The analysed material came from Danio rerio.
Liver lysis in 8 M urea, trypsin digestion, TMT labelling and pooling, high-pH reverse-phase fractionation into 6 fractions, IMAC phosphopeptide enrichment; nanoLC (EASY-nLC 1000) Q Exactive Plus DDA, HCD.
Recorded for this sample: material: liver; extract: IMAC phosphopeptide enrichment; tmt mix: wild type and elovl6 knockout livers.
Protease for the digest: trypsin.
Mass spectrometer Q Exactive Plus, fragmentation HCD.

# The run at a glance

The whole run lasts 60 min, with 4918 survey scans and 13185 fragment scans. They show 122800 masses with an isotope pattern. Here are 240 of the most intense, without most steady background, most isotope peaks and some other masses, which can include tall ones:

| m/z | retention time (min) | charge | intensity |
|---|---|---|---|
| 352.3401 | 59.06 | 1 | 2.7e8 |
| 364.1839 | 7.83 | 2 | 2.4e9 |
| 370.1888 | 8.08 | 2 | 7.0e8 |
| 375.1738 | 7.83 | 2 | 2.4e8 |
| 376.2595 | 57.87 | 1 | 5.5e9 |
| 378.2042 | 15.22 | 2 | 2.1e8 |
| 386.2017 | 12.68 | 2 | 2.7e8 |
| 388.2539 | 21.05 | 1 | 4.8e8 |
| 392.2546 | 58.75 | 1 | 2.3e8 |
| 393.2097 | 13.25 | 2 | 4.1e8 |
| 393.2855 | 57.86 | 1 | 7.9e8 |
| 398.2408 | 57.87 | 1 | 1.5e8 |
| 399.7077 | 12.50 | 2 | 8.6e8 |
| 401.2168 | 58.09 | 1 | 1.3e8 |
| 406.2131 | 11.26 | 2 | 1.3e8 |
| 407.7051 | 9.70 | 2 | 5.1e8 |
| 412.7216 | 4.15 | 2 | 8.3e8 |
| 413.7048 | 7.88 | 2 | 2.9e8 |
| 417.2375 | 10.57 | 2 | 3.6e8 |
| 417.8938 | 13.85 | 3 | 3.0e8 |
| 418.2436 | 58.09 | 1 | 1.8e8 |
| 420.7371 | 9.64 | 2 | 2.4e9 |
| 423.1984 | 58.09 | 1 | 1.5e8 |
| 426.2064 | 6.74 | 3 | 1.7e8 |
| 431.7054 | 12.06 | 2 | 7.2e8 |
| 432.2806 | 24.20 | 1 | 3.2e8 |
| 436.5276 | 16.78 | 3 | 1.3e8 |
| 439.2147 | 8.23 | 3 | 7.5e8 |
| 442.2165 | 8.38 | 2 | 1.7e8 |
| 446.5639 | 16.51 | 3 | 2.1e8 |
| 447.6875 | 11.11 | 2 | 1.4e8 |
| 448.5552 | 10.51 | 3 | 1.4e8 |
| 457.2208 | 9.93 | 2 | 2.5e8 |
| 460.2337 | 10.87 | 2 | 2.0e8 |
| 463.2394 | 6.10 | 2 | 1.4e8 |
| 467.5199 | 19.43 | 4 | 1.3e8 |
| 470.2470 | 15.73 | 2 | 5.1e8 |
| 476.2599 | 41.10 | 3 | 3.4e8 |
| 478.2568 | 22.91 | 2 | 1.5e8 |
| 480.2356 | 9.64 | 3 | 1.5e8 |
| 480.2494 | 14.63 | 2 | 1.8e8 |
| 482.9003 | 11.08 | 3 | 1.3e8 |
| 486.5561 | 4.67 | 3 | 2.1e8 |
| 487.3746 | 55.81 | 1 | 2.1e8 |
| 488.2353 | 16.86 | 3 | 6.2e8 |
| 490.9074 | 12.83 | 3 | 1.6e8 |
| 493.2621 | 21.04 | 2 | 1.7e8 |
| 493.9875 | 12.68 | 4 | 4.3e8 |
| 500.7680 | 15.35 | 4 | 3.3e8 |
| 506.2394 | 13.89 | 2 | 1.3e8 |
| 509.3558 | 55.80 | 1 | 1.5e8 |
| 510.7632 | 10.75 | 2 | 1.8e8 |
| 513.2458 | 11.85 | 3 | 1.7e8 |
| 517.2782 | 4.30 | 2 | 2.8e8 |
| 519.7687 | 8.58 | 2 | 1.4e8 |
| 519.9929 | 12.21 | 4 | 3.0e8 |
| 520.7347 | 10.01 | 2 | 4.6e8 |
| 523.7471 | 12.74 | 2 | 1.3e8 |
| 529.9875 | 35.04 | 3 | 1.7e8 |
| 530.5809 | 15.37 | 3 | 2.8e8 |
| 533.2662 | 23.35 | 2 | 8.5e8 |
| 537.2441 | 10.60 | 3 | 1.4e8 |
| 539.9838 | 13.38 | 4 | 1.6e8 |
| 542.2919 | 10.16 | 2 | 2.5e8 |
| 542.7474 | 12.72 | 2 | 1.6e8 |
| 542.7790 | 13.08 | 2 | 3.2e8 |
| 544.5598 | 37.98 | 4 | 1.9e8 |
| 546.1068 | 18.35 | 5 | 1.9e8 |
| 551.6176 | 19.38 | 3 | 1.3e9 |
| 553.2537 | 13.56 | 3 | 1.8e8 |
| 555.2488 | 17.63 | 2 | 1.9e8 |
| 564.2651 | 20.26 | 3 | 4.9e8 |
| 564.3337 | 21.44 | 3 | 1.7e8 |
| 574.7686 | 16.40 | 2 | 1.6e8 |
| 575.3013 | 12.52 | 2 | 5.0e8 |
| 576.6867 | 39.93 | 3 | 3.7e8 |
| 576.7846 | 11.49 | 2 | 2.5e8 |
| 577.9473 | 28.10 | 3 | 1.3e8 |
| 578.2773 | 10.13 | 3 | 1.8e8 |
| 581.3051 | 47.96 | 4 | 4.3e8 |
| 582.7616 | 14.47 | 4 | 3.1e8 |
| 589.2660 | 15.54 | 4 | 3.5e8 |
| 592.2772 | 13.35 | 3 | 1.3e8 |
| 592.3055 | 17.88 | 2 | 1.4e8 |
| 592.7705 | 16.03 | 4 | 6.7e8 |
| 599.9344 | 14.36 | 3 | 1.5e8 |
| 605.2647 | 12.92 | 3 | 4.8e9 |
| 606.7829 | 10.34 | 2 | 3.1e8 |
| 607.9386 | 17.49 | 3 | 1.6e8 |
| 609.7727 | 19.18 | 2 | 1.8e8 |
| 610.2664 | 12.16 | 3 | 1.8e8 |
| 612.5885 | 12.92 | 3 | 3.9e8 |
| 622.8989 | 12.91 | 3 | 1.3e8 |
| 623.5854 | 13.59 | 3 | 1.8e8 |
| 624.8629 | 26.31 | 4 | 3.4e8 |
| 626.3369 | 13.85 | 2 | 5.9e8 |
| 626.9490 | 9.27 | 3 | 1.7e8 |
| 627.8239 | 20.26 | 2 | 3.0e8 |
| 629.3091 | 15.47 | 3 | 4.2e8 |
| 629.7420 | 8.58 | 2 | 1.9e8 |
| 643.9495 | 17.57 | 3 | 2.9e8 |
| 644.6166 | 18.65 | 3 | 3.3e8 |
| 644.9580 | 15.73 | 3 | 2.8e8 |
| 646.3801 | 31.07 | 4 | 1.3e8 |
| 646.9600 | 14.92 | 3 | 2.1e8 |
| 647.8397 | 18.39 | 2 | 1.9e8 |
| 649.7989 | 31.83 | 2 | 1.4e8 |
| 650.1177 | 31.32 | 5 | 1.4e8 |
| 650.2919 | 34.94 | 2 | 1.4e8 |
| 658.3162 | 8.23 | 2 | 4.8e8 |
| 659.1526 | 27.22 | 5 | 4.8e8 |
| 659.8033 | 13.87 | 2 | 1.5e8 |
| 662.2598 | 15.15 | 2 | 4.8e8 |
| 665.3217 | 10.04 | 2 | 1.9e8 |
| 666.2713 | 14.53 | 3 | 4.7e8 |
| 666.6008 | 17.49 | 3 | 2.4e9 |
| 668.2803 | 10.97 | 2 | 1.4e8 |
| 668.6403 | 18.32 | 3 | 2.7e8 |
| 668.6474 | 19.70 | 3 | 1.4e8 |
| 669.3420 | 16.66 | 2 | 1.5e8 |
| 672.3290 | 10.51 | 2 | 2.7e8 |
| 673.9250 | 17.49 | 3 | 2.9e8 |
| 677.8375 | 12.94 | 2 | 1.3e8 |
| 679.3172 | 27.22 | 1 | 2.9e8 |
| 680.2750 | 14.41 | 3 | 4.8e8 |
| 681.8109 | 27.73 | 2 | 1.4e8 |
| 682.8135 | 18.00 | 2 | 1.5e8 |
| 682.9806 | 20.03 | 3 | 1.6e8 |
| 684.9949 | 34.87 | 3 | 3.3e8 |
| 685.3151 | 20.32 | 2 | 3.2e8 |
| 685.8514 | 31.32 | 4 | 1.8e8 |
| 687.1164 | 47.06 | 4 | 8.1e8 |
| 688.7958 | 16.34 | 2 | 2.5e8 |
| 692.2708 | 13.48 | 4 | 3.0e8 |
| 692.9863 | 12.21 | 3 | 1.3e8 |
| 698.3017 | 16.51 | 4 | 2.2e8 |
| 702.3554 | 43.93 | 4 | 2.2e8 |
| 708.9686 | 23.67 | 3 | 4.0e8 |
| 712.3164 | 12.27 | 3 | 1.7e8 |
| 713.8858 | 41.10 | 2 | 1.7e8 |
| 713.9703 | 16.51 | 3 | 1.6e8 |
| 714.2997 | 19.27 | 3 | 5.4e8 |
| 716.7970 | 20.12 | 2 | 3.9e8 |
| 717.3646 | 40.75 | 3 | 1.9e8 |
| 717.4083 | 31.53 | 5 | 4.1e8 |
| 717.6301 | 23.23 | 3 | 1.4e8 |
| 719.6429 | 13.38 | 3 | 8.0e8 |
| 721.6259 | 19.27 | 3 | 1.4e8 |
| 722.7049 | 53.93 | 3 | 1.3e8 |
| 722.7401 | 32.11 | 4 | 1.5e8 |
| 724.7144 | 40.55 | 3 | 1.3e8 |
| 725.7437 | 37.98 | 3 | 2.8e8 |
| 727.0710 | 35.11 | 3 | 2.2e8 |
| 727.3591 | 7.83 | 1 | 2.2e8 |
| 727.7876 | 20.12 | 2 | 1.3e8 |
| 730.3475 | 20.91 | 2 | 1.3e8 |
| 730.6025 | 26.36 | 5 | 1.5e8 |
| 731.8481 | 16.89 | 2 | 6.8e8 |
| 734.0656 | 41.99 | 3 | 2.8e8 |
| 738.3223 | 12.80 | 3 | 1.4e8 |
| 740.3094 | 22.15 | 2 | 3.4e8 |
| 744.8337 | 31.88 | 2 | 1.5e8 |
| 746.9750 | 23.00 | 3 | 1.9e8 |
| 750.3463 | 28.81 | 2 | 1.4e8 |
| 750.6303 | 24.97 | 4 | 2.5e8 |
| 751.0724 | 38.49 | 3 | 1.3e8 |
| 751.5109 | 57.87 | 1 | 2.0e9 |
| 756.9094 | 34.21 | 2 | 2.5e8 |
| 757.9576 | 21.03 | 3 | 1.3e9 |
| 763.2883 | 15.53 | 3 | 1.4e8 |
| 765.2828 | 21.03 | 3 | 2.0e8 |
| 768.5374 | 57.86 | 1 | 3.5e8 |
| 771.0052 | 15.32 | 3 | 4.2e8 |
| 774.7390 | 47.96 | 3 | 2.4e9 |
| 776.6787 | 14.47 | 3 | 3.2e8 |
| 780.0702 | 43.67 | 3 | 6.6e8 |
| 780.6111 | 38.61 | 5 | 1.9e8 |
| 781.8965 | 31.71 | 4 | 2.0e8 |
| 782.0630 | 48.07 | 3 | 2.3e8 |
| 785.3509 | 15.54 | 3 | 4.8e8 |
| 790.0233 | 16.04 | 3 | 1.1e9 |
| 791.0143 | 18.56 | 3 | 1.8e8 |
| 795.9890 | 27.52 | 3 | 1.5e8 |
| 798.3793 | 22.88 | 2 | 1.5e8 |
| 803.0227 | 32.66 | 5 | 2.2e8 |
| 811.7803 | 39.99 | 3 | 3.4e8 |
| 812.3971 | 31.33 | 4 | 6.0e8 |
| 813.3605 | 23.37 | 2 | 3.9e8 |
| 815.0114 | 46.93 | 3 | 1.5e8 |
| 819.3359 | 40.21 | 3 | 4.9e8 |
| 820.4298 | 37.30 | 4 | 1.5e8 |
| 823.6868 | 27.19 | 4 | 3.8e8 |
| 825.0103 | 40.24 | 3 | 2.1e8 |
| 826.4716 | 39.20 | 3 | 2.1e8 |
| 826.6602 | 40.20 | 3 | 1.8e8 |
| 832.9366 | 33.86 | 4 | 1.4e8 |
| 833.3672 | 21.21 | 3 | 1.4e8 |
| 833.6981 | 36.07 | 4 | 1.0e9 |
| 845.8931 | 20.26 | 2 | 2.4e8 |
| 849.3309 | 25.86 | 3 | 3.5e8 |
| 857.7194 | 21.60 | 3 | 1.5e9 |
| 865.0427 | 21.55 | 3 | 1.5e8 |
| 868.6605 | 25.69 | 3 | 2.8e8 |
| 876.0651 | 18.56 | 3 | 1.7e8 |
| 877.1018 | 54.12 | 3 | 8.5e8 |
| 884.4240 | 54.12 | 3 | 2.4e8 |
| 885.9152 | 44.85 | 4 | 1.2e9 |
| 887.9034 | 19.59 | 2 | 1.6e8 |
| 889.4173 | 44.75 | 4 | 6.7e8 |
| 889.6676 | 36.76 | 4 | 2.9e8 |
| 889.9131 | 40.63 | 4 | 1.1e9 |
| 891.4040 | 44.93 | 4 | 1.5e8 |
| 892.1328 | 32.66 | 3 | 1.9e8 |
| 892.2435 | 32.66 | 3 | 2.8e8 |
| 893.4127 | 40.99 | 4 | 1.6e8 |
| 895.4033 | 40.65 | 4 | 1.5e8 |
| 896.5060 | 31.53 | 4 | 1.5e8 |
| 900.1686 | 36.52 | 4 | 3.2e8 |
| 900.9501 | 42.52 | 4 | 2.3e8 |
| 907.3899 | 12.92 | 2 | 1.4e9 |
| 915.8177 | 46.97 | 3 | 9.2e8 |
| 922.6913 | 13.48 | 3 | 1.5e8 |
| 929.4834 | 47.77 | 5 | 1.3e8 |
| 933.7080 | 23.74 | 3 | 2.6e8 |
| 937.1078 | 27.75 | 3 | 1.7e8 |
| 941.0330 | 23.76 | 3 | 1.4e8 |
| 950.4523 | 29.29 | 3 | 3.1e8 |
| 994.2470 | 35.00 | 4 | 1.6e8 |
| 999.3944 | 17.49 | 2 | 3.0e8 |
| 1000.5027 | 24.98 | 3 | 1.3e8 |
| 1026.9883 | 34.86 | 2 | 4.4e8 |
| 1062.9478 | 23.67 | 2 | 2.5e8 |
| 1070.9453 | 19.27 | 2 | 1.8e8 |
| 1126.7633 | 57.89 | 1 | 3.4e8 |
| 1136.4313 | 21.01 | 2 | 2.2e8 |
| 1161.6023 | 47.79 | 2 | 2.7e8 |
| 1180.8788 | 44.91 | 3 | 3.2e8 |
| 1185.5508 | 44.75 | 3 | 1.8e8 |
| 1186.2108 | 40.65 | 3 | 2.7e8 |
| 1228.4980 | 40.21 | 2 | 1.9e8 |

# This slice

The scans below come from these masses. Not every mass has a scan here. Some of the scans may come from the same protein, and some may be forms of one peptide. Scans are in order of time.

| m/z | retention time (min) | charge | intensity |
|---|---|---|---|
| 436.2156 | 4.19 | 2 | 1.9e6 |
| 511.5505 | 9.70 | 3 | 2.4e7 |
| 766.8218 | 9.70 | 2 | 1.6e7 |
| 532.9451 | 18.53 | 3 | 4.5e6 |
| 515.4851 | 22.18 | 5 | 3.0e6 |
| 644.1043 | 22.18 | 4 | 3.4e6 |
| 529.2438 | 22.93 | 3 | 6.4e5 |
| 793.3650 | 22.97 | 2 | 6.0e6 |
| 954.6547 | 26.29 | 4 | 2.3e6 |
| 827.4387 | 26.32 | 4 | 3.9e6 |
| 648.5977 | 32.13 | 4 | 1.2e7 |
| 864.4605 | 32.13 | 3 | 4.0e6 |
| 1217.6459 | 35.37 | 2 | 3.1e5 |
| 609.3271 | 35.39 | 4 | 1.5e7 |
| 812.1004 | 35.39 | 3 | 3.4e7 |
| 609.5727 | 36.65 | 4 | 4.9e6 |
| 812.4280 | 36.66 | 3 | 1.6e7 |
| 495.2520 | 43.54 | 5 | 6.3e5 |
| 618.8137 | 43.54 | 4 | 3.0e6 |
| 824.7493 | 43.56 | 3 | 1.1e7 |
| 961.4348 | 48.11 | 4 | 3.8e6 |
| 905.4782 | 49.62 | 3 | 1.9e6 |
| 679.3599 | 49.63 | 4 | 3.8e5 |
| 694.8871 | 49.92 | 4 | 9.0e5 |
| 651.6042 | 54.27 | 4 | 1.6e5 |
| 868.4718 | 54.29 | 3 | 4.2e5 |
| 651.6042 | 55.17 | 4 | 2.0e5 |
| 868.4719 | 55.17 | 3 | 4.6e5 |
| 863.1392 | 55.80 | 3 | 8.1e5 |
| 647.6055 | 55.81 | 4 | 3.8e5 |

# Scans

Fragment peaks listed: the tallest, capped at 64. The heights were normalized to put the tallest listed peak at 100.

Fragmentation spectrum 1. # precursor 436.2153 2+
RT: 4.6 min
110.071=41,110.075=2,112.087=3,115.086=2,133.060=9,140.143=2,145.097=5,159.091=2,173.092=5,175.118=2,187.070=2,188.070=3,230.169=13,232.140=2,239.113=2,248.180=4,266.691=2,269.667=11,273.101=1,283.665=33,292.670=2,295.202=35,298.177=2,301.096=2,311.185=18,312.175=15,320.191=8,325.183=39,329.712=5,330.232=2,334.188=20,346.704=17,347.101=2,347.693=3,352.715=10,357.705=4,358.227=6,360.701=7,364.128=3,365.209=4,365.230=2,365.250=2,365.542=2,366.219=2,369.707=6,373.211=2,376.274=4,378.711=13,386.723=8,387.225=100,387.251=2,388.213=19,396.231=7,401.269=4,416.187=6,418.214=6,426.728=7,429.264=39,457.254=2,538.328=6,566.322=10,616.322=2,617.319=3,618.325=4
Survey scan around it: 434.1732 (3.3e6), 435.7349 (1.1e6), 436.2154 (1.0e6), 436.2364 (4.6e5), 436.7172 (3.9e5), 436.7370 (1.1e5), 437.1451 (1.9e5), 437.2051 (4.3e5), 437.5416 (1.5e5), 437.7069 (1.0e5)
Annotated peaks: none made
Peptide call: unidentified

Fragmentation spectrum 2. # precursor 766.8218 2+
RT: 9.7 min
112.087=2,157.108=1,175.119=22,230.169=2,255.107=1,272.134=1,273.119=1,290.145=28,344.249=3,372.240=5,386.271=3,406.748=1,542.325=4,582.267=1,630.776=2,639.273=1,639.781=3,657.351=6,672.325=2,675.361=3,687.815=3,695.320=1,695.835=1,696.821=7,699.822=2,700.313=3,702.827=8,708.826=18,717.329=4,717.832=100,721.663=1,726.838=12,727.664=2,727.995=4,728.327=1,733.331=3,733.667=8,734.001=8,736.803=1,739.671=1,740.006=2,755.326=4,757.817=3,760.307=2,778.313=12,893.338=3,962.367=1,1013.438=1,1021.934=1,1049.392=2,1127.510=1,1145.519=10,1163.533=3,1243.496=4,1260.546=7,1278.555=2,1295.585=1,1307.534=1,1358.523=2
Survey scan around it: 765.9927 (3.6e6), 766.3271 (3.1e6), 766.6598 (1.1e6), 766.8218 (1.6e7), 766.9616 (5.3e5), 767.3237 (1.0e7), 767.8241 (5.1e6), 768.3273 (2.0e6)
Annotated peaks: 175.119: y1 +R | 290.145: y2 +D | 778.313: y7 | 893.338: y8 +D | 386.271: b1 +(+229.16)-R | 755.326: b4 +SS(+79.97)D | 1243.496: b9 | 1358.523: b10 +D | 157.108: y1-H2O | 272.134: y2-H2O | 273.119: y2-NH3 | 760.307: y7-H2O | 962.367: y9-H3PO4 | 1049.392: y10-H3PO4 | 542.325: b3-H3PO4 | 657.351: b4-H3PO4 | 1145.519: b9-H3PO4 | 1260.546: b10-H3PO4 | 630.776: b10-H3PO4^2 | 717.832: prec-H3PO4^2 | 757.817: prec-H2O^2 | 112.087: immonium R-NH3 | 230.169: tag ion
Peptide call: (+229.16)-RSS(+79.97)DGGC(+57.02)VDDR, probability 80% / (+229.16)-RS(+79.97)SDGGC(+57.02)VDDR, probability 20%
The fragments leave the site open.
Source protein: Rhotekin 2b (rtknb, E7F528)

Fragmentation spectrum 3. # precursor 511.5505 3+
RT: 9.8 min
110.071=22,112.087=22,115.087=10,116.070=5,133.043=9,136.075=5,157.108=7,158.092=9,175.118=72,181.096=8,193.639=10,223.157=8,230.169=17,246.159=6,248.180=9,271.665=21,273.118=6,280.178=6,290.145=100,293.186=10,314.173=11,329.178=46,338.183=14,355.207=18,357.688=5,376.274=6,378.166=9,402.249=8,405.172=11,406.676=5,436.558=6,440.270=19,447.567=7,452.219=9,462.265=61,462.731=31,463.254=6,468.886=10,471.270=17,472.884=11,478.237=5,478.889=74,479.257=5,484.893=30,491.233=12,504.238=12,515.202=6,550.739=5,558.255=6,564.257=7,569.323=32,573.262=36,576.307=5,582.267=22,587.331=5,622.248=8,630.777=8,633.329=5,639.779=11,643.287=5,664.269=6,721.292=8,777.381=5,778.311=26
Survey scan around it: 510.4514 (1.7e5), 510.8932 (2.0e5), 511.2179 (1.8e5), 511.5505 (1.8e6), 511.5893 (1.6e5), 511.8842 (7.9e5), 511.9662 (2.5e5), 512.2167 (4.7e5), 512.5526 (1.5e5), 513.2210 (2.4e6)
Annotated peaks: 175.118: y1 +R | 290.145: y2 +D | 405.172: y3 +D | 504.238: y4 +V | 664.269: y5 +C(+57.02) | 721.292: y6 +G | 778.311: y7 +G | 193.639: b1^2 +(+229.16)-R | 378.166: b4^2 +SS(+79.97)D | 406.676: b5^2 +G | 515.202: b7^2 +GC(+57.02) | 622.248: b9^2 +VD | 157.108: y1-H2O | 158.092: y1-NH3 | 273.118: y2-NH3 | 271.665: b3-H3PO4^2 | 329.178: b4-H3PO4^2 | 357.688: b5-H3PO4^2 | 573.262: b9-H3PO4^2 | 630.777: b10-H3PO4^2 | 478.889: prec-H3PO4^3 | 112.087: immonium R-NH3 | 133.043: immonium C(cam) | 230.169: tag ion
Peptide call: (+229.16)-RSS(+79.97)DGGC(+57.02)VDDR, probability 75% / (+229.16)-RS(+79.97)SDGGC(+57.02)VDDR, probability 25%
The fragments leave the site open.
Source protein: Rhotekin 2b (rtknb, E7F528)

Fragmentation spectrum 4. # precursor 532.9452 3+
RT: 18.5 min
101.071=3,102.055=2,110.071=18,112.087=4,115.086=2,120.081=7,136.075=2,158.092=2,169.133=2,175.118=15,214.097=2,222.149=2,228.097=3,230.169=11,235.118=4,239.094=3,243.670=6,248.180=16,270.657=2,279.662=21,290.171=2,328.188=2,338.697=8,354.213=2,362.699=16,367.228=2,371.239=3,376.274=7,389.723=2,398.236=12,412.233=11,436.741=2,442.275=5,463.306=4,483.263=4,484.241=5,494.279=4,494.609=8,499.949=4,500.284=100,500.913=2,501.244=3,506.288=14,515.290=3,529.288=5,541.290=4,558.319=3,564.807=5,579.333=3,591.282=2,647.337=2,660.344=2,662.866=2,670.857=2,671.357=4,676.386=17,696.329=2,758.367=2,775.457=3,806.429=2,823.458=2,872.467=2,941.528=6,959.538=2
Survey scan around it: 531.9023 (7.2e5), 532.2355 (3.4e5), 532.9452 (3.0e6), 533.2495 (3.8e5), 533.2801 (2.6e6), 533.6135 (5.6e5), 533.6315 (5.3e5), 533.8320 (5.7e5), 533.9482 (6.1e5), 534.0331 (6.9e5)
Annotated peaks: 175.118: y1 +R | 371.239: y3 +PV | 442.275: y4 +A | 579.333: y5 +H | 290.171: y5^2 | 676.386: y6 +P | 338.697: y6^2 | 775.457: y7 +V | 222.149: b2^2 +(+229.16)-GR | 558.319: b3 +D | 279.662: b3^2 | 328.188: b4^2 +P | 158.092: y1-NH3 | 354.213: y3-NH3 | 941.528: y9-H3PO4 | 541.290: b3-NH3 | 270.657: b3-H2O^2 | 362.699: b5-H3PO4^2 | 823.458: b6-H3PO4 | 412.233: b6-H3PO4^2 | 529.288: b8-H3PO4^2 | 564.807: b9-H3PO4^2 | 662.866: b11-H3PO4^2 | 500.284: prec-H3PO4^3 | 235.118: PH internal | 110.071: immonium H | 112.087: immonium R-NH3 | 230.169: tag ion
Peptide call: (+229.16)-GRDPS(+79.97)VPHAPVR, probability 99%
Source protein: Urocanate hydratase (uroc1, B3DJ54)

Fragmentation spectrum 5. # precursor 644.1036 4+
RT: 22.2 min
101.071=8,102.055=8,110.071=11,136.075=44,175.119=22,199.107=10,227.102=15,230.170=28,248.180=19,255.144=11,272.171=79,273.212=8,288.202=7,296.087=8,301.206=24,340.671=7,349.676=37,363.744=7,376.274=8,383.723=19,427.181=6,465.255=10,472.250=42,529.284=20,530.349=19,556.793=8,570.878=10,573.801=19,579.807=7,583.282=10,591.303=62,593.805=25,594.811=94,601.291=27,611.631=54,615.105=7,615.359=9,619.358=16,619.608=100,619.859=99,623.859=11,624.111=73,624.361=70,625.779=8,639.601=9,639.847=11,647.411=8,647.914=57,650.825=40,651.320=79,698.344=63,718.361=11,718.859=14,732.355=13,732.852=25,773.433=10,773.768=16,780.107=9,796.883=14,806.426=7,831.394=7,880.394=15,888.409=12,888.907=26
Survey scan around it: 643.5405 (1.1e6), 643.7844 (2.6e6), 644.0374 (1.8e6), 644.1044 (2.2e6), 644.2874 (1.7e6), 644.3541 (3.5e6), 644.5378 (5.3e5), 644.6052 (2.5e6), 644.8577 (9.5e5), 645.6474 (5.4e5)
Annotated peaks: 376.274: y1 +K(+229.16) | 530.349: y3 +PG | 570.878: y7^2 | 647.914: y9^2 +PG | 301.206: b1 +(+229.16)-A | 556.793: b8^2 | 591.303: b9-H3PO4^2 | 273.212: a1 | 619.608: prec-H3PO4^4 | 639.601: prec-H2O^4 | 639.847: prec-NH3^4 | 101.071: immonium Q | 102.055: immonium E | 110.071: immonium H | 230.170: tag ion | 619.859: prec-H3PO4^4 iso1
Peptide call: (+229.16)-AHGFQEGRS(+79.97)PGPVGK(+229.16)PGK(+229.16), probability 90%
Source protein: Interferon regulatory factor 2-binding protein 2-B (irf2bp2b, Q7T2G1)

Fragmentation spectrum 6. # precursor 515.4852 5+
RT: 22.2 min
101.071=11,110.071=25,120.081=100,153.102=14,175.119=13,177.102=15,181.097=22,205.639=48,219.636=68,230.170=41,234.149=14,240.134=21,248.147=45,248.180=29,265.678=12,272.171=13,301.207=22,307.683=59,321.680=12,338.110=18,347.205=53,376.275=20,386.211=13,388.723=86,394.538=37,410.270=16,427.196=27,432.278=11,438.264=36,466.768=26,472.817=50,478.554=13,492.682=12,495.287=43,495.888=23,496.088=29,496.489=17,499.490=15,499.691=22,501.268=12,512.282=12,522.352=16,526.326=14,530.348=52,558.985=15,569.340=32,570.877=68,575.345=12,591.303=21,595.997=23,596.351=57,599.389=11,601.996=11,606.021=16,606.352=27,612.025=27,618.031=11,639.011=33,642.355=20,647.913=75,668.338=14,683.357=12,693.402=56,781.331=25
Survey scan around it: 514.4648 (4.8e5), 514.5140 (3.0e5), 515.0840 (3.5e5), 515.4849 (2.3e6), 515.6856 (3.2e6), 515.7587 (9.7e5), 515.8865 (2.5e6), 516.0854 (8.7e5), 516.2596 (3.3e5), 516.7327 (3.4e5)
Same neutral mass as scan 5, at another charge and at about the same time. Recurring here: that scan's b1, y1, y3, y7^2 and y9^2.
Annotated peaks: 376.275: y1 +K(+229.16) | 530.348: y3 +PG | 265.678: y3^2 | 472.817: y5^2 +GK(+229.16) | 522.352: y6^2 +V | 570.877: y7^2 +P | 599.389: y8^2 +G | 647.913: y9^2 +P | 432.278: y9^3 | 558.985: y12^3 +GRS(+79.97) | 601.996: y13^3 +E | 301.207: b1 +(+229.16)-A | 438.264: b2 +H | 219.636: b2^2 | 495.287: b3 +G | 248.147: b3^2 | 642.355: b4 +F | 321.680: b4^2 | 427.196: b9^3 | 478.554: b11^3 +PG | 591.303: b9-H3PO4^2 | 668.338: b11-H3PO4^2 | 410.270: a2 | 495.888: prec-H3PO4^5 | 101.071: immonium Q | 110.071: immonium H | 120.081: immonium F | 230.170: tag ion | 496.088: prec-H3PO4^5 iso1
Peptide call: (+229.16)-AHGFQEGRS(+79.97)PGPVGK(+229.16)PGK(+229.16), probability 99%
Source protein: Interferon regulatory factor 2-binding protein 2-B (irf2bp2b, Q7T2G1)

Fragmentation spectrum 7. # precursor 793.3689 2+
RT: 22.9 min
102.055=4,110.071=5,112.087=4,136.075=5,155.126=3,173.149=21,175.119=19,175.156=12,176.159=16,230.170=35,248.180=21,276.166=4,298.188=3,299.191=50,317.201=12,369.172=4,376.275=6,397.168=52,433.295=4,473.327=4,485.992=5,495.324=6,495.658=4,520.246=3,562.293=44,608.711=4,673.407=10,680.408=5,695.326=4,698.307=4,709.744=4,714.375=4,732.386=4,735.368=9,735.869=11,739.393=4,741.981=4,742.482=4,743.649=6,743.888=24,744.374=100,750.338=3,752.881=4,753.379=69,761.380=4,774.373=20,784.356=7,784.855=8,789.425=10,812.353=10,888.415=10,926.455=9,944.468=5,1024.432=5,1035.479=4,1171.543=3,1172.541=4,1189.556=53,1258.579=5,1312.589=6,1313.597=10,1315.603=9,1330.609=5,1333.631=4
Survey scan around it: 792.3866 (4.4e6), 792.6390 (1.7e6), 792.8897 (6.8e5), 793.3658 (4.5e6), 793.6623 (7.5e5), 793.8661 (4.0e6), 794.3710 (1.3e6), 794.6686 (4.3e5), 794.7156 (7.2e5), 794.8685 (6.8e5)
Annotated peaks: 175.119: y1 +R | 276.166: y2 +T | 562.293: y5 +ANT | 774.373: y7 +PD | 888.415: y8 +N | 1035.479: y9 +F | 1189.556: y11 +PG | 397.168: b1 +(+229.16)-S(+79.97) | 698.307: b4 +PGF | 812.353: b5 +N | 1024.432: b7 +PD | 1171.543: y11-H2O | 714.375: b5-H3PO4 | 926.455: b7-H3PO4 | 369.172: a1 | 744.374: prec-H3PO4^2 | 784.356: prec-H2O^2 | 784.855: prec-NH3^2 | 112.087: immonium R-NH3 | 230.170: tag ion | 1172.541: y11-H2O iso1
Peptide call: (+229.16)-S(+79.97)PGFNPDANTTR, probability 90%
Source protein: Pygopus homolog 1 isoform X1 (pygo1, A0AC58HUP6)

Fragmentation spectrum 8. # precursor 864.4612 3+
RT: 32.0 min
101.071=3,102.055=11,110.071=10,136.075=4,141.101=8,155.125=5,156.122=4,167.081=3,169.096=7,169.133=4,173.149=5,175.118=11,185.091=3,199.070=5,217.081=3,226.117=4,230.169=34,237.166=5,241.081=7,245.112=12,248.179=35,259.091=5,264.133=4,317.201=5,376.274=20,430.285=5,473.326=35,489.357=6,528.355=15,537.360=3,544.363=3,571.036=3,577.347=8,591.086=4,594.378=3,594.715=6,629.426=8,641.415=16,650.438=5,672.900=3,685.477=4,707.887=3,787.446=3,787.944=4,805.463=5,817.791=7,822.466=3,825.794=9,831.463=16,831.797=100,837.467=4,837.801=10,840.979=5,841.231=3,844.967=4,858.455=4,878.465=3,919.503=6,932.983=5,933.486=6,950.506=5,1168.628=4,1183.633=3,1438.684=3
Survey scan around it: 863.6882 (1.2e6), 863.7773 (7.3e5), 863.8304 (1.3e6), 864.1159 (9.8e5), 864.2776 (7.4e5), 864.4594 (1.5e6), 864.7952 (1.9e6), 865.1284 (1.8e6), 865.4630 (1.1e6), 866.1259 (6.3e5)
Annotated peaks: 175.118: y1 +R | 629.426: y3 +PK(+229.16) | 317.201: b1 +(+229.16)-S | 430.285: b2 +I | 577.347: b3 +F | 805.463: b5 +LN(+0.98) | 919.503: b6 +N | 1438.684: b11 | 528.355: y5-H3PO4^2 | 672.900: y8-H3PO4^2 | 787.944: y10-H3PO4^2 | 844.967: y11-H3PO4^2 | 787.446: b5-H2O | 932.983: b13-H3PO4^2 | 831.797: prec-H3PO4^3 | 858.455: prec-H2O^3 | 102.055: immonium E | 230.169: tag ion | 933.486: b13-H3PO4^2 iso1
Peptide call: (+229.16)-SIFLN(+0.98)NTESSDK(+229.16)S(+79.97)PK(+229.16)R, probability 90%
Source protein: Ran-binding protein 3 (ranbp3b, Q6PCR4)

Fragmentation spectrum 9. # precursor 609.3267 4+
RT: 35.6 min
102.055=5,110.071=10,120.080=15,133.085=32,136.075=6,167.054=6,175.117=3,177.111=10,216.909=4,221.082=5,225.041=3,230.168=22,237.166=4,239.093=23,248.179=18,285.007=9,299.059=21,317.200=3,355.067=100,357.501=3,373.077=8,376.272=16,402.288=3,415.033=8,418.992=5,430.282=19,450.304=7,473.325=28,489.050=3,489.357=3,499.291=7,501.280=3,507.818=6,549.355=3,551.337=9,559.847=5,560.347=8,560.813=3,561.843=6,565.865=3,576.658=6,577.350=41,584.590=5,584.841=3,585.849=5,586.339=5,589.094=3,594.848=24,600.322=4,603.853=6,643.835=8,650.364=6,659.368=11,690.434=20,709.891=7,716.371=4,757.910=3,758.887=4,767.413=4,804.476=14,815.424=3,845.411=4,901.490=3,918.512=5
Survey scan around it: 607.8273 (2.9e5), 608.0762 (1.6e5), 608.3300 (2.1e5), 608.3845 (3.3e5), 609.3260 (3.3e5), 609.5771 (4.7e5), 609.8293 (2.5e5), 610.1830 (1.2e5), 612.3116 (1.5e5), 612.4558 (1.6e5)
Relative to scan 8, the neutral mass is about 157.08 Da lighter. Recurring here: that scan's b1, b2 and b3.
Annotated peaks: 376.272: y1 +K(+229.16) | 473.325: y2 +P | 237.166: y2^2 | 499.291: y4^2 +K(+229.16)S(+79.97) | 600.322: y6^2 +SD | 643.835: y7^2 +S | 758.887: y9^2 +TE | 317.200: b1 +(+229.16)-S | 430.282: b2 +I | 577.350: b3 +F | 690.434: b4 +L | 804.476: b5 +N | 918.512: b6 +N | 450.304: y4-H3PO4^2 | 507.818: y5-H3PO4^2 | 551.337: y6-H3PO4^2 | 594.848: y7-H3PO4^2 | 659.368: y8-H3PO4^2 | 709.891: y9-H3PO4^2 | 901.490: b6-NH3 | 402.288: a2 | 549.355: a3 | 102.055: immonium E | 120.080: immonium F | 230.168: tag ion
Peptide call: (+229.16)-SIFLNNTESSDK(+229.16)S(+79.97)PK(+229.16), probability 99%
Source protein: Ran-binding protein 3 (ranbp3b, Q6PCR4)

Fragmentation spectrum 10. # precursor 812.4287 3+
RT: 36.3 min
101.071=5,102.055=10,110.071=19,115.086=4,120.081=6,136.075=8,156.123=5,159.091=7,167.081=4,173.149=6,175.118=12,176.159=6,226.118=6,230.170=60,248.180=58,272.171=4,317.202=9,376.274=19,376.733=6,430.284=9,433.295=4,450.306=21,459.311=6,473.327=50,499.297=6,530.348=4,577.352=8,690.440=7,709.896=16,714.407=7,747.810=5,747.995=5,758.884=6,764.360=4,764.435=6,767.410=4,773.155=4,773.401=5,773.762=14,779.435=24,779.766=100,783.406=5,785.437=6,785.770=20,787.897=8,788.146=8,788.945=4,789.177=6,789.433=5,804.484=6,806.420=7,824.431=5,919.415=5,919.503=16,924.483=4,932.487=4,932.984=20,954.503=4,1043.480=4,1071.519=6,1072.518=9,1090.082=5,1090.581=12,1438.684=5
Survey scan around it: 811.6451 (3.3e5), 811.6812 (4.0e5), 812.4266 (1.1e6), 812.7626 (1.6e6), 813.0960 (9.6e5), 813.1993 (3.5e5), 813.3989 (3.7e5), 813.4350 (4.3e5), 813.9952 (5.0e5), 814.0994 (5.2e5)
Against scan 9, this peptide measures about 0.99 Da heavier. Shared peaks include scan 9's b2, b3, b4, b5, y1, y2, y4^2 and y9^2. Moved by the same mass: that scan's b6 to 919.503.
Annotated peaks: 376.274: y1 +K(+229.16) | 473.327: y2 +P | 499.297: y4^2 +K(+229.16)S(+79.97) | 758.884: y9^2 | 317.202: b1 +(+229.16)-S | 430.284: b2 +I | 577.352: b3 +F | 690.440: b4 +L | 804.484: b5 +N | 919.503: b6 +N(+0.98) | 1438.684: b11 | 450.306: y4-H3PO4^2 | 709.896: y9-H3PO4^2 | 767.410: y10-H3PO4^2 | 824.431: y11-H3PO4^2 | 954.503: y13-H3PO4^2 | 932.984: b13-H3PO4^2 | 779.766: prec-H3PO4^3 | 806.420: prec-H2O^3 | 102.055: immonium E | 120.081: immonium F | 230.170: tag ion
Peptide call: (+229.16)-SIFLNN(+0.98)TESSDK(+229.16)S(+79.97)PK(+229.16), probability 90%
Source protein: Ran-binding protein 3 (ranbp3b, Q6PCR4)

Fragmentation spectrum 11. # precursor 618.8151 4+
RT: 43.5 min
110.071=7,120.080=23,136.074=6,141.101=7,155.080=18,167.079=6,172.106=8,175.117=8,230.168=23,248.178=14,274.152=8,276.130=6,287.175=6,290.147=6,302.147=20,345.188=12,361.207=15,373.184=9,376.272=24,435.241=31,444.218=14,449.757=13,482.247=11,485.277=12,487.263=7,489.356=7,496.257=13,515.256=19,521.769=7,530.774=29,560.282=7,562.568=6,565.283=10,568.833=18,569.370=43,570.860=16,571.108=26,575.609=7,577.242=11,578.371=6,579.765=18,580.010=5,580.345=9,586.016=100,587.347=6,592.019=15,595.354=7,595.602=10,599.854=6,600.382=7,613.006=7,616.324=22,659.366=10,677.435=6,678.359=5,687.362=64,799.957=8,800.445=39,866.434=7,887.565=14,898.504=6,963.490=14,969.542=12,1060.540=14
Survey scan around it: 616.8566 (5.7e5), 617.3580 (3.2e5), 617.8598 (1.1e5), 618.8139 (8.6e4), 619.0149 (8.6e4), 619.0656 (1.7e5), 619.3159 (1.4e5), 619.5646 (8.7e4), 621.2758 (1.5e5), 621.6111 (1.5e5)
Annotated peaks: 175.117: y1 +R | 496.257: y4 +PHS | 579.765: y10^2 | 361.207: b1 +(+229.16)-M | 616.324: b4 +PSA | 687.362: b5 +A | 800.445: b6 +L | 565.283: y5-H3PO4 | 678.359: y6-H3PO4 | 866.434: y8-H3PO4 | 963.490: y9-H3PO4 | 482.247: y9-H3PO4^2 | 1060.540: y10-H3PO4 | 530.774: y10-H3PO4^2 | 659.366: a5 | 276.130: GFA internal | 290.147: FAA internal | 302.147: PGF internal | 373.184: PGFA internal | 444.218: PGFAA internal | 515.256: PGFAAA internal | 110.071: immonium H | 120.080: immonium F | 230.168: tag ion
Peptide call: (+229.16)-MPSAALPGFAAAPPSTIS(+79.97)PHSR, probability 98%
Source protein: Interferon regulatory factor 2-binding protein 2-B (irf2bp2b, Q7T2G1)

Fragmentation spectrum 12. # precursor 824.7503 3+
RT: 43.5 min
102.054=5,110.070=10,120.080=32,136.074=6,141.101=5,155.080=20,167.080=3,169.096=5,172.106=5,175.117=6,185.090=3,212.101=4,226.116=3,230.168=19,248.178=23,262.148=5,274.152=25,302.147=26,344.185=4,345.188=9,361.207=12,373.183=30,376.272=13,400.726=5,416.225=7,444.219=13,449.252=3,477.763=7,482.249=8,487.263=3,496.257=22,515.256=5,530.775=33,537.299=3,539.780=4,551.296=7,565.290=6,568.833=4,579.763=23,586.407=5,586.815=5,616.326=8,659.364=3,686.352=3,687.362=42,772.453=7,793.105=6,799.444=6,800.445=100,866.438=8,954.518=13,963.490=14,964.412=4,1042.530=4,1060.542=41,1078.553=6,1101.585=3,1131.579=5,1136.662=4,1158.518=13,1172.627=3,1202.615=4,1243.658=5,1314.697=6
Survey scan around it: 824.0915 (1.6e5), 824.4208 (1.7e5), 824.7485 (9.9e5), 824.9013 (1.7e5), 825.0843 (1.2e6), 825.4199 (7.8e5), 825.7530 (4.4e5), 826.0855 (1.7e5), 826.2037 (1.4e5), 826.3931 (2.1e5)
Same neutral mass as scan 11, at another charge and at about the same time. The peaks in common include scan 11's b1, b4, b5, b6, y1, y4 and y10^2.
Annotated peaks: 175.117: y1 +R | 262.148: y2 +S | 496.257: y4 +PH | 964.412: y8 | 1158.518: y10 +PP | 579.763: y10^2 | 361.207: b1 +(+229.16)-M | 616.326: b4 +PSA | 687.362: b5 +A | 800.445: b6 +L | 954.518: b8 +PG | 1101.585: b9 +F | 1172.627: b10 +A | 1243.658: b11 +A | 1314.697: b12 +A | 866.438: y8-H3PO4 | 963.490: y9-H3PO4 | 482.249: y9-H3PO4^2 | 1060.542: y10-H3PO4 | 530.775: y10-H3PO4^2 | 1131.579: y11-H3PO4 | 1202.615: y12-H3PO4 | 659.364: a5 | 772.453: a6 | 141.101: AP-CO internal | 155.080: PG internal | 167.080: PS-H2O internal | 169.096: AP internal | 185.090: PS internal | 302.147: PGF internal | 373.183: PGFA internal | 444.219: PGFAA internal | 515.256: PGFAAA internal | 537.299: PSAALP internal | 110.070: immonium H | 120.080: immonium F | 230.168: tag ion
Peptide call: (+229.16)-MPSAALPGFAAAPPSTIS(+79.97)PHSR, probability 85% / (+229.16)-MPSAALPGFAAAPPS(+79.97)TISPHSR, probability 10%
The fragments leave the site open.
Source protein: Interferon regulatory factor 2-binding protein 2-B (irf2bp2b, Q7T2G1)

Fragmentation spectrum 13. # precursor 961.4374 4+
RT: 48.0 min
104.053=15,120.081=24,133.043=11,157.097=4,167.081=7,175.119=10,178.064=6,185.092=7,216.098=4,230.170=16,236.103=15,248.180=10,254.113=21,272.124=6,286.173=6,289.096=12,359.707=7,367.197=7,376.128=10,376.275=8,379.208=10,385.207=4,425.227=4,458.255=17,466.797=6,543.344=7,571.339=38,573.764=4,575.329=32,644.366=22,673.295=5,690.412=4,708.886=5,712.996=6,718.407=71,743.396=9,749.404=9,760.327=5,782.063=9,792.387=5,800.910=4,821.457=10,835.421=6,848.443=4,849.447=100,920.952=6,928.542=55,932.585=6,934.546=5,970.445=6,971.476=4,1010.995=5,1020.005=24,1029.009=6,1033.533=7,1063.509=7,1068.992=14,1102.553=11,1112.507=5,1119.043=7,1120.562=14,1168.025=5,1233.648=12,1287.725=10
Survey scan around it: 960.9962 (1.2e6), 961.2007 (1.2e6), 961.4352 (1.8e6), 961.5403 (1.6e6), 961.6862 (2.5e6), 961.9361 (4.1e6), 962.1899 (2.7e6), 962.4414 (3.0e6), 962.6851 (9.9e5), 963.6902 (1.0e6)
Annotated peaks: 175.119: y1 +R | 379.208: y3 +GF | 575.329: y5 +PV | 932.585: y6 +K(+229.16) | 466.797: y6^2 | 1287.725: y9 +PEE | 644.366: y9^2 | 708.886: y10^2 +E | 792.387: y11^2 +S(+79.97) | 458.255: b2 +(+229.16)-NN | 571.339: b3 +I | 718.407: b4 +F | 849.447: b5 +M | 1033.533: b7 +PS | 1120.562: b8 +S | 1233.648: b9 +L | 743.396: y11-H3PO4^2 | 800.910: y12-H3PO4^2 | 1029.009: y17-H3PO4^2 | 1068.992: y17-H2O^2 | 1112.507: y18-H3PO4^2 | 1102.553: b8-H2O | 543.344: a3 | 690.412: a4 | 821.457: a5 | 157.097: VG internal | 167.081: PS-H2O internal | 185.092: PS internal | 254.113: PSS-H2O internal | 272.124: PSS internal | 289.096: C(+57.02)Q internal | 385.207: PSSL internal | 673.295: PSSLC(+57.02)Q internal | 104.053: immonium M | 120.081: immonium F | 133.043: immonium C(cam) | 230.170: tag ion
Peptide call: (+229.16)-NNIFMPSSLC(+57.02)QS(+79.97)PTGNSDS(+79.97)EPEEK(+229.16)PVGFR, probability 50% / (+229.16)-NNIFMPSSLC(+57.02)QSPTGNS(+79.97)DS(+79.97)EPEEK(+229.16)PVGFR, probability 35% / (+229.16)-NNIFMPSSLC(+57.02)QSPT(+79.97)GNSDS(+79.97)EPEEK(+229.16)PVGFR, probability 10%
The fragments leave the site open.
Source protein: Ran-binding protein 3 (ranbp3b, Q6PCR4)

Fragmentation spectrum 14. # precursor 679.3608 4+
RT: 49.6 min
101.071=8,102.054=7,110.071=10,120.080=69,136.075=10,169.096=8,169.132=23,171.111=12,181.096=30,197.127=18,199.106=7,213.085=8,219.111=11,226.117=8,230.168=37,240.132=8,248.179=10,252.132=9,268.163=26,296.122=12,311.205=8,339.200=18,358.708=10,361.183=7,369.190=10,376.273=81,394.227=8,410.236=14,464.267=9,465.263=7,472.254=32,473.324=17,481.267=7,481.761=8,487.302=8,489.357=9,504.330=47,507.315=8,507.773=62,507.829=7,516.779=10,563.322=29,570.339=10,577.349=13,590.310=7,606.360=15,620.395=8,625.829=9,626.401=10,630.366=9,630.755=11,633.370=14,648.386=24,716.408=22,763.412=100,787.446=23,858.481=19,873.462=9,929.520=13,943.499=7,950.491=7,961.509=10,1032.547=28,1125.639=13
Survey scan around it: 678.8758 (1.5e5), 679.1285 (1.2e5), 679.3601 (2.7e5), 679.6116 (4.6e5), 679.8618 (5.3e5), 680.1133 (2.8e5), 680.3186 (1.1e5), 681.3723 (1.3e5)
Annotated peaks: 376.273: y1 +K(+229.16) | 504.330: y2 +Q | 633.370: y3 +E | 464.267: b2 +(+229.16)-AY | 577.349: b3 +L | 648.386: b4 +A | 763.412: b5 +D | 961.509: b7 +PT | 1032.547: b8 +A | 487.302: y2-NH3 | 716.408: y4-H3PO4 | 358.708: y4-H3PO4^2 | 787.446: y5-H3PO4 | 394.227: y5-H3PO4^2 | 858.481: y6-H3PO4 | 929.520: y7-H3PO4 | 465.263: y7-H3PO4^2 | 1125.639: y9-H3PO4 | 563.322: y9-H3PO4^2 | 943.499: b7-H2O | 620.395: a4 | 169.096: AP internal | 169.132: PV-CO internal | 171.111: AV internal | 181.096: PT-H2O internal | 197.127: PV internal | 199.106: PT internal | 213.085: DP internal | 219.111: AF internal | 240.132: AAP internal | 268.163: APV internal | 339.200: VAAP internal | 410.236: PVAAA internal | 101.071: immonium Q | 102.054: immonium E | 120.080: immonium F | 136.075: immonium Y | 230.168: tag ion
Peptide call: (+229.16)-AYLADPTAFAVAAPVAAAT(+79.97)EQK(+229.16), probability 99%
Source protein: 60S acidic ribosomal protein P0 (rplp0, Q6P5K3)

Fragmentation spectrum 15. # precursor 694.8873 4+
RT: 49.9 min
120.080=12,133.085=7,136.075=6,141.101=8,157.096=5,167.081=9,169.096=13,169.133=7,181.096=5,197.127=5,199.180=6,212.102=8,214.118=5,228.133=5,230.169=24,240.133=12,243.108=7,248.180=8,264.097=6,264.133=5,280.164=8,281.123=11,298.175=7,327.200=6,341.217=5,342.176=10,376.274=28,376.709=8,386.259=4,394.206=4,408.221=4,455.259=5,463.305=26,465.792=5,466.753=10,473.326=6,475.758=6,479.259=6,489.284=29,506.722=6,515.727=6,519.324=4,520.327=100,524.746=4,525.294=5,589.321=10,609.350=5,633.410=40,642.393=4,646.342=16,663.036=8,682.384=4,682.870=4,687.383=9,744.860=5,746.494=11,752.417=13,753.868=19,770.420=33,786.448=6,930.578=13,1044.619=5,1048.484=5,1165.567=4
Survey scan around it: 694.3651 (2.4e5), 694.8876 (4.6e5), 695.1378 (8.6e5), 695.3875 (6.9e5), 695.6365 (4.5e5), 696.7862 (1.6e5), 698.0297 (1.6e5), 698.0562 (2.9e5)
Annotated peaks: 376.274: y1 +K(+229.16) | 463.305: y2 +S | 520.327: y3 +G | 633.410: y4 +I | 746.494: y5 +L | 930.578: y7 +PS | 465.792: y7^2 | 1044.619: y8 +N | 489.284: b3 +(+229.16)-SAT | 687.383: b5 +PT | 1165.567: b9 | 770.420: b6-H3PO4 | 1048.484: b8-H2O | 212.102: NP internal | 214.118: NV internal | 228.133: VQ internal | 243.108: QN internal | 280.164: PTV-H2O internal | 298.175: PTV internal | 327.200: NVL internal | 341.217: LIN internal | 342.176: VQN internal | 455.259: QNVL internal | 230.169: tag ion
Peptide call: (+229.16)-SATPTT(+79.97)PTVQNVLINPSLIGSK(+229.16), probability 95%
Source protein: TAF9 RNA polymerase II, TATA box-binding protein (TBP)-associated factor (taf9, F1QDT4)

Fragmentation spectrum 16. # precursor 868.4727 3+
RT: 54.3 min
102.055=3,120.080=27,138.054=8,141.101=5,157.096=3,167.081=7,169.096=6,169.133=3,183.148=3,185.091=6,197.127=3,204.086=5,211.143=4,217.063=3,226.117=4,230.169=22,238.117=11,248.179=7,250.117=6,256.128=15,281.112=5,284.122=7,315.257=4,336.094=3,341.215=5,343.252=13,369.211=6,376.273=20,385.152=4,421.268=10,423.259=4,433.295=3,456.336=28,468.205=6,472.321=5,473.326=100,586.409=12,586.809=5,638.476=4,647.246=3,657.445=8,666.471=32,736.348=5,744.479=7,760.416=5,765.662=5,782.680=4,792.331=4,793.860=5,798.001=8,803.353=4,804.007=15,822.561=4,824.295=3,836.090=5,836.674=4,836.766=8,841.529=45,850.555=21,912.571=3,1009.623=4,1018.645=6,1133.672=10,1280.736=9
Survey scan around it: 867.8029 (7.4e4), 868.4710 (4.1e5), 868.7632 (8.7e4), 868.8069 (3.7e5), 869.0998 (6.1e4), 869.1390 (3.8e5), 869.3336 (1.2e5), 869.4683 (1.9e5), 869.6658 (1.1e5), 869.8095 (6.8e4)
Annotated peaks: 376.273: y1 +K(+229.16) | 473.326: y2 +P | 586.409: y3 +L | 657.445: y4 +A | 744.479: y5 +S | 841.529: y6 +P | 421.268: y6^2 | 912.571: y7 +A | 1009.623: y8 +P | 343.252: b1 +(+229.16)-I | 456.336: b2 +L | 666.471: b4 +PL | 850.555: b6 +PS | 1018.645: b8 +PA | 1133.672: b9 +D | 1280.736: b10 +F | 315.257: a1 | 638.476: a4 | 822.561: a6 | 141.101: PA-CO internal | 157.096: PS-CO internal | 167.081: PS-H2O internal | 169.096: PA internal | 183.148: LP-CO internal | 185.091: PS internal | 211.143: LP internal | 238.117: SPA-H2O internal | 256.128: SPA internal | 284.122: PAD internal | 336.094: S(+79.97)PA internal | 369.211: PSAL internal | 468.205: PSPAD internal | 120.080: immonium F | 230.169: tag ion
Peptide call: (+229.16)-ILPLPSPADFM(+15.99)S(+79.97)PAPSALPK(+229.16), probability 99%
Source protein: Enhancer of mRNA-decapping protein 4 (edc4, Q1LUT1)

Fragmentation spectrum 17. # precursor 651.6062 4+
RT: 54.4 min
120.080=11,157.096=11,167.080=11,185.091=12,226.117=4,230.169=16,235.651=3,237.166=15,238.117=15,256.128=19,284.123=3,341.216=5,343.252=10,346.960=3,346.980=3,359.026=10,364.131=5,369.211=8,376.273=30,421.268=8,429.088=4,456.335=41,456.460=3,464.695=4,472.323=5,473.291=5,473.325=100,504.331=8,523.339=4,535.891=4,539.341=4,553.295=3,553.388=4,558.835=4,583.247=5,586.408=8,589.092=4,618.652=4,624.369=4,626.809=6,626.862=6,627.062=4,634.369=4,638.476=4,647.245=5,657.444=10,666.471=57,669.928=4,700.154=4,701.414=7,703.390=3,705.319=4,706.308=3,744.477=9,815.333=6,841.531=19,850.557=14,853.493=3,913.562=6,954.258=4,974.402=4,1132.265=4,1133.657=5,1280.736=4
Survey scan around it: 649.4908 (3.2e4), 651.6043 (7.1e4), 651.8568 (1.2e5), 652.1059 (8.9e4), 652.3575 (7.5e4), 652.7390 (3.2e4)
The same neutral mass as scan 16, in a different charge state and at about the same time. The peaks in common include scan 16's b10, y1, y2, y3, y4, y5, y6 and y6^2.
Annotated peaks: 376.273: y1 +K(+229.16) | 473.325: y2 +P | 237.166: y2^2 | 586.408: y3 +L | 657.444: y4 +A | 744.477: y5 +S | 841.531: y6 +P | 421.268: y6^2 | 343.252: b1 +(+229.16)-I | 456.335: b2 +L | 553.388: b3 +P | 666.471: b4 +L | 850.557: b6 +PS | 1280.736: b10 | 638.476: a4 | 157.096: PS-CO internal | 167.080: PS-H2O internal | 185.091: PS internal | 238.117: SPA-H2O internal | 256.128: SPA internal | 284.123: PAD internal | 369.211: PSAL internal | 120.080: immonium F | 230.169: tag ion
Peptide call: (+229.16)-ILPLPSPADFM(+15.99)S(+79.97)PAPSALPK(+229.16), probability 99%
Source protein: Enhancer of mRNA-decapping protein 4 (edc4, Q1LUT1)

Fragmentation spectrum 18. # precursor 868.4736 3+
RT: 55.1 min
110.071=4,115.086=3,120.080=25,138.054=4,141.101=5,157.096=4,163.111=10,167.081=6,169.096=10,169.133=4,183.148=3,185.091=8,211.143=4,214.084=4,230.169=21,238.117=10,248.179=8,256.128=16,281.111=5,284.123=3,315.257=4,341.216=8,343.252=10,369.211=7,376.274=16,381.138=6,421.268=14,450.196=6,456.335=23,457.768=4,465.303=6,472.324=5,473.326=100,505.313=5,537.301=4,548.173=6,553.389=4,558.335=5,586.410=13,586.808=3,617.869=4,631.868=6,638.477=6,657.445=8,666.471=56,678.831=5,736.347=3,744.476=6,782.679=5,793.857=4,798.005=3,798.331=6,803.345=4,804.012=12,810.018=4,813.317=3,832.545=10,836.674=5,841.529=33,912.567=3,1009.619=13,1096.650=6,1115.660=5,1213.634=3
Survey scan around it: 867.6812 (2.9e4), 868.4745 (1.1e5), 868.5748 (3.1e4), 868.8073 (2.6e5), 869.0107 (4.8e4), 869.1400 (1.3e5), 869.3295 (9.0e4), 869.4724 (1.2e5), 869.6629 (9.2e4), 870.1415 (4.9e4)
Same precursor as scan 16. A modification may sit on another residue here, which would move the fragments between the two sites. Recurring here: scan 16's y2, y3, y4, y5, y6, y6^2, y7 and y8.
Annotated peaks: 376.274: y1 +K(+229.16) | 473.326: y2 +P | 586.410: y3 +L | 657.445: y4 +A | 744.476: y5 +S | 841.529: y6 +P | 421.268: y6^2 | 912.567: y7 +A | 1009.619: y8 +P | 505.313: y8^2 | 1096.650: y9 +S | 343.252: b1 +(+229.16)-I | 456.335: b2 +L | 553.389: b3 +P | 666.471: b4 +L | 1213.634: b9 | 832.545: b6-H3PO4 | 1115.660: b9-H3PO4 | 315.257: a1 | 638.477: a4 | 141.101: PA-CO internal | 157.096: SP-CO internal | 167.081: SP-H2O internal | 169.096: PA internal | 183.148: LP-CO internal | 185.091: SP internal | 211.143: LP internal | 238.117: SPA-H2O internal | 256.128: SPA internal | 284.123: PAD internal | 369.211: PSAL internal | 537.301: PAPSAL internal | 548.173: PS(+79.97)PAD internal | 120.080: immonium F | 230.169: tag ion
Peptide call: (+229.16)-ILPLPS(+79.97)PADFM(+15.99)SPAPSALPK(+229.16), probability 99%
Source protein: Enhancer of mRNA-decapping protein 4 (edc4, Q1LUT1)

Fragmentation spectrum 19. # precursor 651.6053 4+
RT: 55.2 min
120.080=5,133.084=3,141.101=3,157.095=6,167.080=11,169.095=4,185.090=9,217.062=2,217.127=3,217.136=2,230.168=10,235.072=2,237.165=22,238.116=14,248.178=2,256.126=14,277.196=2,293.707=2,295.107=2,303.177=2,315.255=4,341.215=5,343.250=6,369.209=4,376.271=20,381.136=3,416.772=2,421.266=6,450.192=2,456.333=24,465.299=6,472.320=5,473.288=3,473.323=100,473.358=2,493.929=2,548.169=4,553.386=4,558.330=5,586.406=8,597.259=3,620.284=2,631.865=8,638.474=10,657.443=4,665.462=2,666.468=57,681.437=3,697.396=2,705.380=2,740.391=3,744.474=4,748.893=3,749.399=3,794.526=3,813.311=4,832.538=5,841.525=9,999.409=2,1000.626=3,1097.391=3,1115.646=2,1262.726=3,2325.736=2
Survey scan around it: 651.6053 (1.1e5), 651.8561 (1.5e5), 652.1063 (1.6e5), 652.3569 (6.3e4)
The same precursor as scan 17. A modification may sit on another residue here, which would move the fragments between the two sites. The peaks in common include that scan's y1, y2, y2^2, y3, y4, y5, y6 and y6^2.
Annotated peaks: 376.271: y1 +K(+229.16) | 473.323: y2 +P | 237.165: y2^2 | 586.406: y3 +L | 293.707: y3^2 | 657.443: y4 +A | 744.474: y5 +S | 841.525: y6 +P | 421.266: y6^2 | 343.250: b1 +(+229.16)-I | 456.333: b2 +L | 553.386: b3 +P | 666.468: b4 +L | 832.538: b6-H3PO4 | 1000.626: b8-H3PO4 | 1115.646: b9-H3PO4 | 1262.726: b10-H3PO4 | 315.255: a1 | 638.474: a4 | 141.101: PA-CO internal | 157.095: SP-CO internal | 167.080: SP-H2O internal | 169.095: PA internal | 185.090: SP internal | 217.062: M(+15.99)S-H2O internal | 235.072: M(+15.99)S internal | 238.116: SPA-H2O internal | 256.126: SPA internal | 295.107: FM(+15.99) internal | 369.209: PSAL internal | 548.169: PS(+79.97)PAD internal | 120.080: immonium F | 230.168: tag ion
Peptide call: (+229.16)-ILPLPS(+79.97)PADFM(+15.99)SPAPSALPK(+229.16), probability 99%
Source protein: Enhancer of mRNA-decapping protein 4 (edc4, Q1LUT1)

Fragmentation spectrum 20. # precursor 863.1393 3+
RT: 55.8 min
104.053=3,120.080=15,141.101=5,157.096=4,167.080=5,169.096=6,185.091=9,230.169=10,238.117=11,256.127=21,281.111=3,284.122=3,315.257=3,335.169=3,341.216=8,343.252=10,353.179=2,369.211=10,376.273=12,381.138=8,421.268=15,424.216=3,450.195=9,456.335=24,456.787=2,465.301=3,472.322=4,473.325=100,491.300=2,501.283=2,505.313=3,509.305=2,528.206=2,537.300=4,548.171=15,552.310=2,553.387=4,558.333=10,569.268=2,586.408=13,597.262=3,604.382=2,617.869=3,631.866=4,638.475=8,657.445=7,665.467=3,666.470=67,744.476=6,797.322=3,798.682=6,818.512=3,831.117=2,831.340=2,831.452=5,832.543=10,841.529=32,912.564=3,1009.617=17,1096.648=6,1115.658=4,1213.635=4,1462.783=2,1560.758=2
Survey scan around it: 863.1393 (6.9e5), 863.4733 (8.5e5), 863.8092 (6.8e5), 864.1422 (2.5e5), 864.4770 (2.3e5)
Against scan 19, this peptide measures about 16.00 Da lighter. The peaks in common include that scan's b4, y1, y2, y3, y4, y5, y6 and y6^2.
Annotated peaks: 376.273: y1 +K(+229.16) | 473.325: y2 +P | 586.408: y3 +L | 657.445: y4 +A | 744.476: y5 +S | 841.529: y6 +P | 421.268: y6^2 | 912.564: y7 +A | 456.787: y7^2 | 1009.617: y8 +P | 505.313: y8^2 | 1096.648: y9 +S | 343.252: b1 +(+229.16)-I | 456.335: b2 +L | 553.387: b3 +P | 666.470: b4 +L | 1213.635: b9 | 832.543: b6-H3PO4 | 1115.658: b9-H3PO4 | 1560.758: b12-H2O | 315.257: a1 | 638.475: a4 | 141.101: PA-CO internal | 157.096: SP-CO internal | 167.080: SP-H2O internal | 169.096: PA internal | 185.091: SP internal | 238.117: SPA-H2O internal | 256.127: SPA internal | 284.122: PAD internal | 353.179: SPAP internal | 369.211: PSAL internal | 424.216: PAPSA internal | 537.300: PAPSAL internal | 548.171: PS(+79.97)PAD internal | 104.053: immonium M | 120.080: immonium F | 230.169: tag ion
Peptide call: (+229.16)-ILPLPS(+79.97)PADFMSPAPSALPK(+229.16), probability 99%
Source protein: Enhancer of mRNA-decapping protein 4 (edc4, Q1LUT1)

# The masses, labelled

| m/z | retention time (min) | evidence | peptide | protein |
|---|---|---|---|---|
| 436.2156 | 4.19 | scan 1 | not assigned | - |
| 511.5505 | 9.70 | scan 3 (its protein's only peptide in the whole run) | (+229.16)-RSS(+79.97)DGGC(+57.02)VDDR (site uncertain) | rtknb (rests on one peptide) |
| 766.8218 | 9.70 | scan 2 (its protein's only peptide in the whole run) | (+229.16)-RSS(+79.97)DGGC(+57.02)VDDR (site uncertain) | rtknb (rests on one peptide) |
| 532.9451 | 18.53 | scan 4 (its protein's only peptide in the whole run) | (+229.16)-GRDPS(+79.97)VPHAPVR | uroc1 (rests on one peptide) |
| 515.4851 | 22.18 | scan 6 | (+229.16)-AHGFQEGRS(+79.97)PGPVGK(+229.16)PGK(+229.16) | irf2bp2b |
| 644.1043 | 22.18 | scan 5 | (+229.16)-AHGFQEGRS(+79.97)PGPVGK(+229.16)PGK(+229.16) | irf2bp2b |
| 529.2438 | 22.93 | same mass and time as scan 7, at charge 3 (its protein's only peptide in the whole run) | (+229.16)-S(+79.97)PGFNPDANTTR | pygo1 (rests on one peptide) |
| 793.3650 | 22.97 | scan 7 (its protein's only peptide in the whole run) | (+229.16)-S(+79.97)PGFNPDANTTR | pygo1 (rests on one peptide) |
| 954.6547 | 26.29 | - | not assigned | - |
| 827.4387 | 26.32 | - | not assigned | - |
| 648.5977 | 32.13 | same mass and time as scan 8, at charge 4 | (+229.16)-SIFLN(+0.98)NTESSDK(+229.16)S(+79.97)PK(+229.16)R | ranbp3b |
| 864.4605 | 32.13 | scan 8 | (+229.16)-SIFLN(+0.98)NTESSDK(+229.16)S(+79.97)PK(+229.16)R | ranbp3b |
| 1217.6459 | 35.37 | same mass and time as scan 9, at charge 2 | (+229.16)-SIFLNNTESSDK(+229.16)S(+79.97)PK(+229.16) | ranbp3b |
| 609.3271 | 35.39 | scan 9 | (+229.16)-SIFLNNTESSDK(+229.16)S(+79.97)PK(+229.16) | ranbp3b |
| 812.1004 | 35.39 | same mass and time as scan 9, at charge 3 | (+229.16)-SIFLNNTESSDK(+229.16)S(+79.97)PK(+229.16) | ranbp3b |
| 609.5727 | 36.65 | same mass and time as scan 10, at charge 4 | (+229.16)-SIFLNN(+0.98)TESSDK(+229.16)S(+79.97)PK(+229.16) | ranbp3b |
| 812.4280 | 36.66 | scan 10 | (+229.16)-SIFLNN(+0.98)TESSDK(+229.16)S(+79.97)PK(+229.16) | ranbp3b |
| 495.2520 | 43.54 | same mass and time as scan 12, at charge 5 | (+229.16)-MPSAALPGFAAAPPSTIS(+79.97)PHSR (site uncertain) | irf2bp2b |
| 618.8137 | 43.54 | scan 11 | (+229.16)-MPSAALPGFAAAPPSTIS(+79.97)PHSR | irf2bp2b |
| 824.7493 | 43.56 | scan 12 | (+229.16)-MPSAALPGFAAAPPSTIS(+79.97)PHSR (site uncertain) | irf2bp2b |
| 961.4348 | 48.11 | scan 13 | (+229.16)-NNIFMPSSLC(+57.02)QS(+79.97)PTGNSDS(+79.97)EPEEK(+229.16)PVGFR (site uncertain) | ranbp3b |
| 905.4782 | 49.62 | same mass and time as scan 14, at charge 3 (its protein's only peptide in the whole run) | (+229.16)-AYLADPTAFAVAAPVAAAT(+79.97)EQK(+229.16) | rplp0 (rests on one peptide) |
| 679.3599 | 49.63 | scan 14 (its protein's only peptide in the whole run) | (+229.16)-AYLADPTAFAVAAPVAAAT(+79.97)EQK(+229.16) | rplp0 (rests on one peptide) |
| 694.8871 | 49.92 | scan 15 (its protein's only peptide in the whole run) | (+229.16)-SATPTT(+79.97)PTVQNVLINPSLIGSK(+229.16) | taf9 (rests on one peptide) |
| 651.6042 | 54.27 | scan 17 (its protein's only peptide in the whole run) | (+229.16)-ILPLPSPADFM(+15.99)S(+79.97)PAPSALPK(+229.16) | edc4 (rests on one peptide) |
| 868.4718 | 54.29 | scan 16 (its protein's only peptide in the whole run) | (+229.16)-ILPLPSPADFM(+15.99)S(+79.97)PAPSALPK(+229.16) | edc4 (rests on one peptide) |
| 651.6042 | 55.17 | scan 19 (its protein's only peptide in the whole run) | (+229.16)-ILPLPS(+79.97)PADFM(+15.99)SPAPSALPK(+229.16) | edc4 (rests on one peptide) |
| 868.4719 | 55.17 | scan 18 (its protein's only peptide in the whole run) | (+229.16)-ILPLPS(+79.97)PADFM(+15.99)SPAPSALPK(+229.16) | edc4 (rests on one peptide) |
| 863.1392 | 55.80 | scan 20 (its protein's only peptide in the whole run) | (+229.16)-ILPLPS(+79.97)PADFMSPAPSALPK(+229.16) | edc4 (rests on one peptide) |
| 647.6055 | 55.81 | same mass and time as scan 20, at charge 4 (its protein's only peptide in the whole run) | (+229.16)-ILPLPS(+79.97)PADFMSPAPSALPK(+229.16) | edc4 (rests on one peptide) |

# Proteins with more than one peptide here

- Scans 5, 6, 11 and 12: 2 peptides of Interferon regulatory factor 2-binding protein 2-B (irf2bp2b, Q7T2G1). These scans cover residues 60-77 and 297-318 of its 501 residues.
- Scans 8, 9, 10 and 13: 3 peptides of Ran-binding protein 3 (ranbp3b, Q6PCR4). These scans cover residues 71-99 and 172-187 of its 525 residues.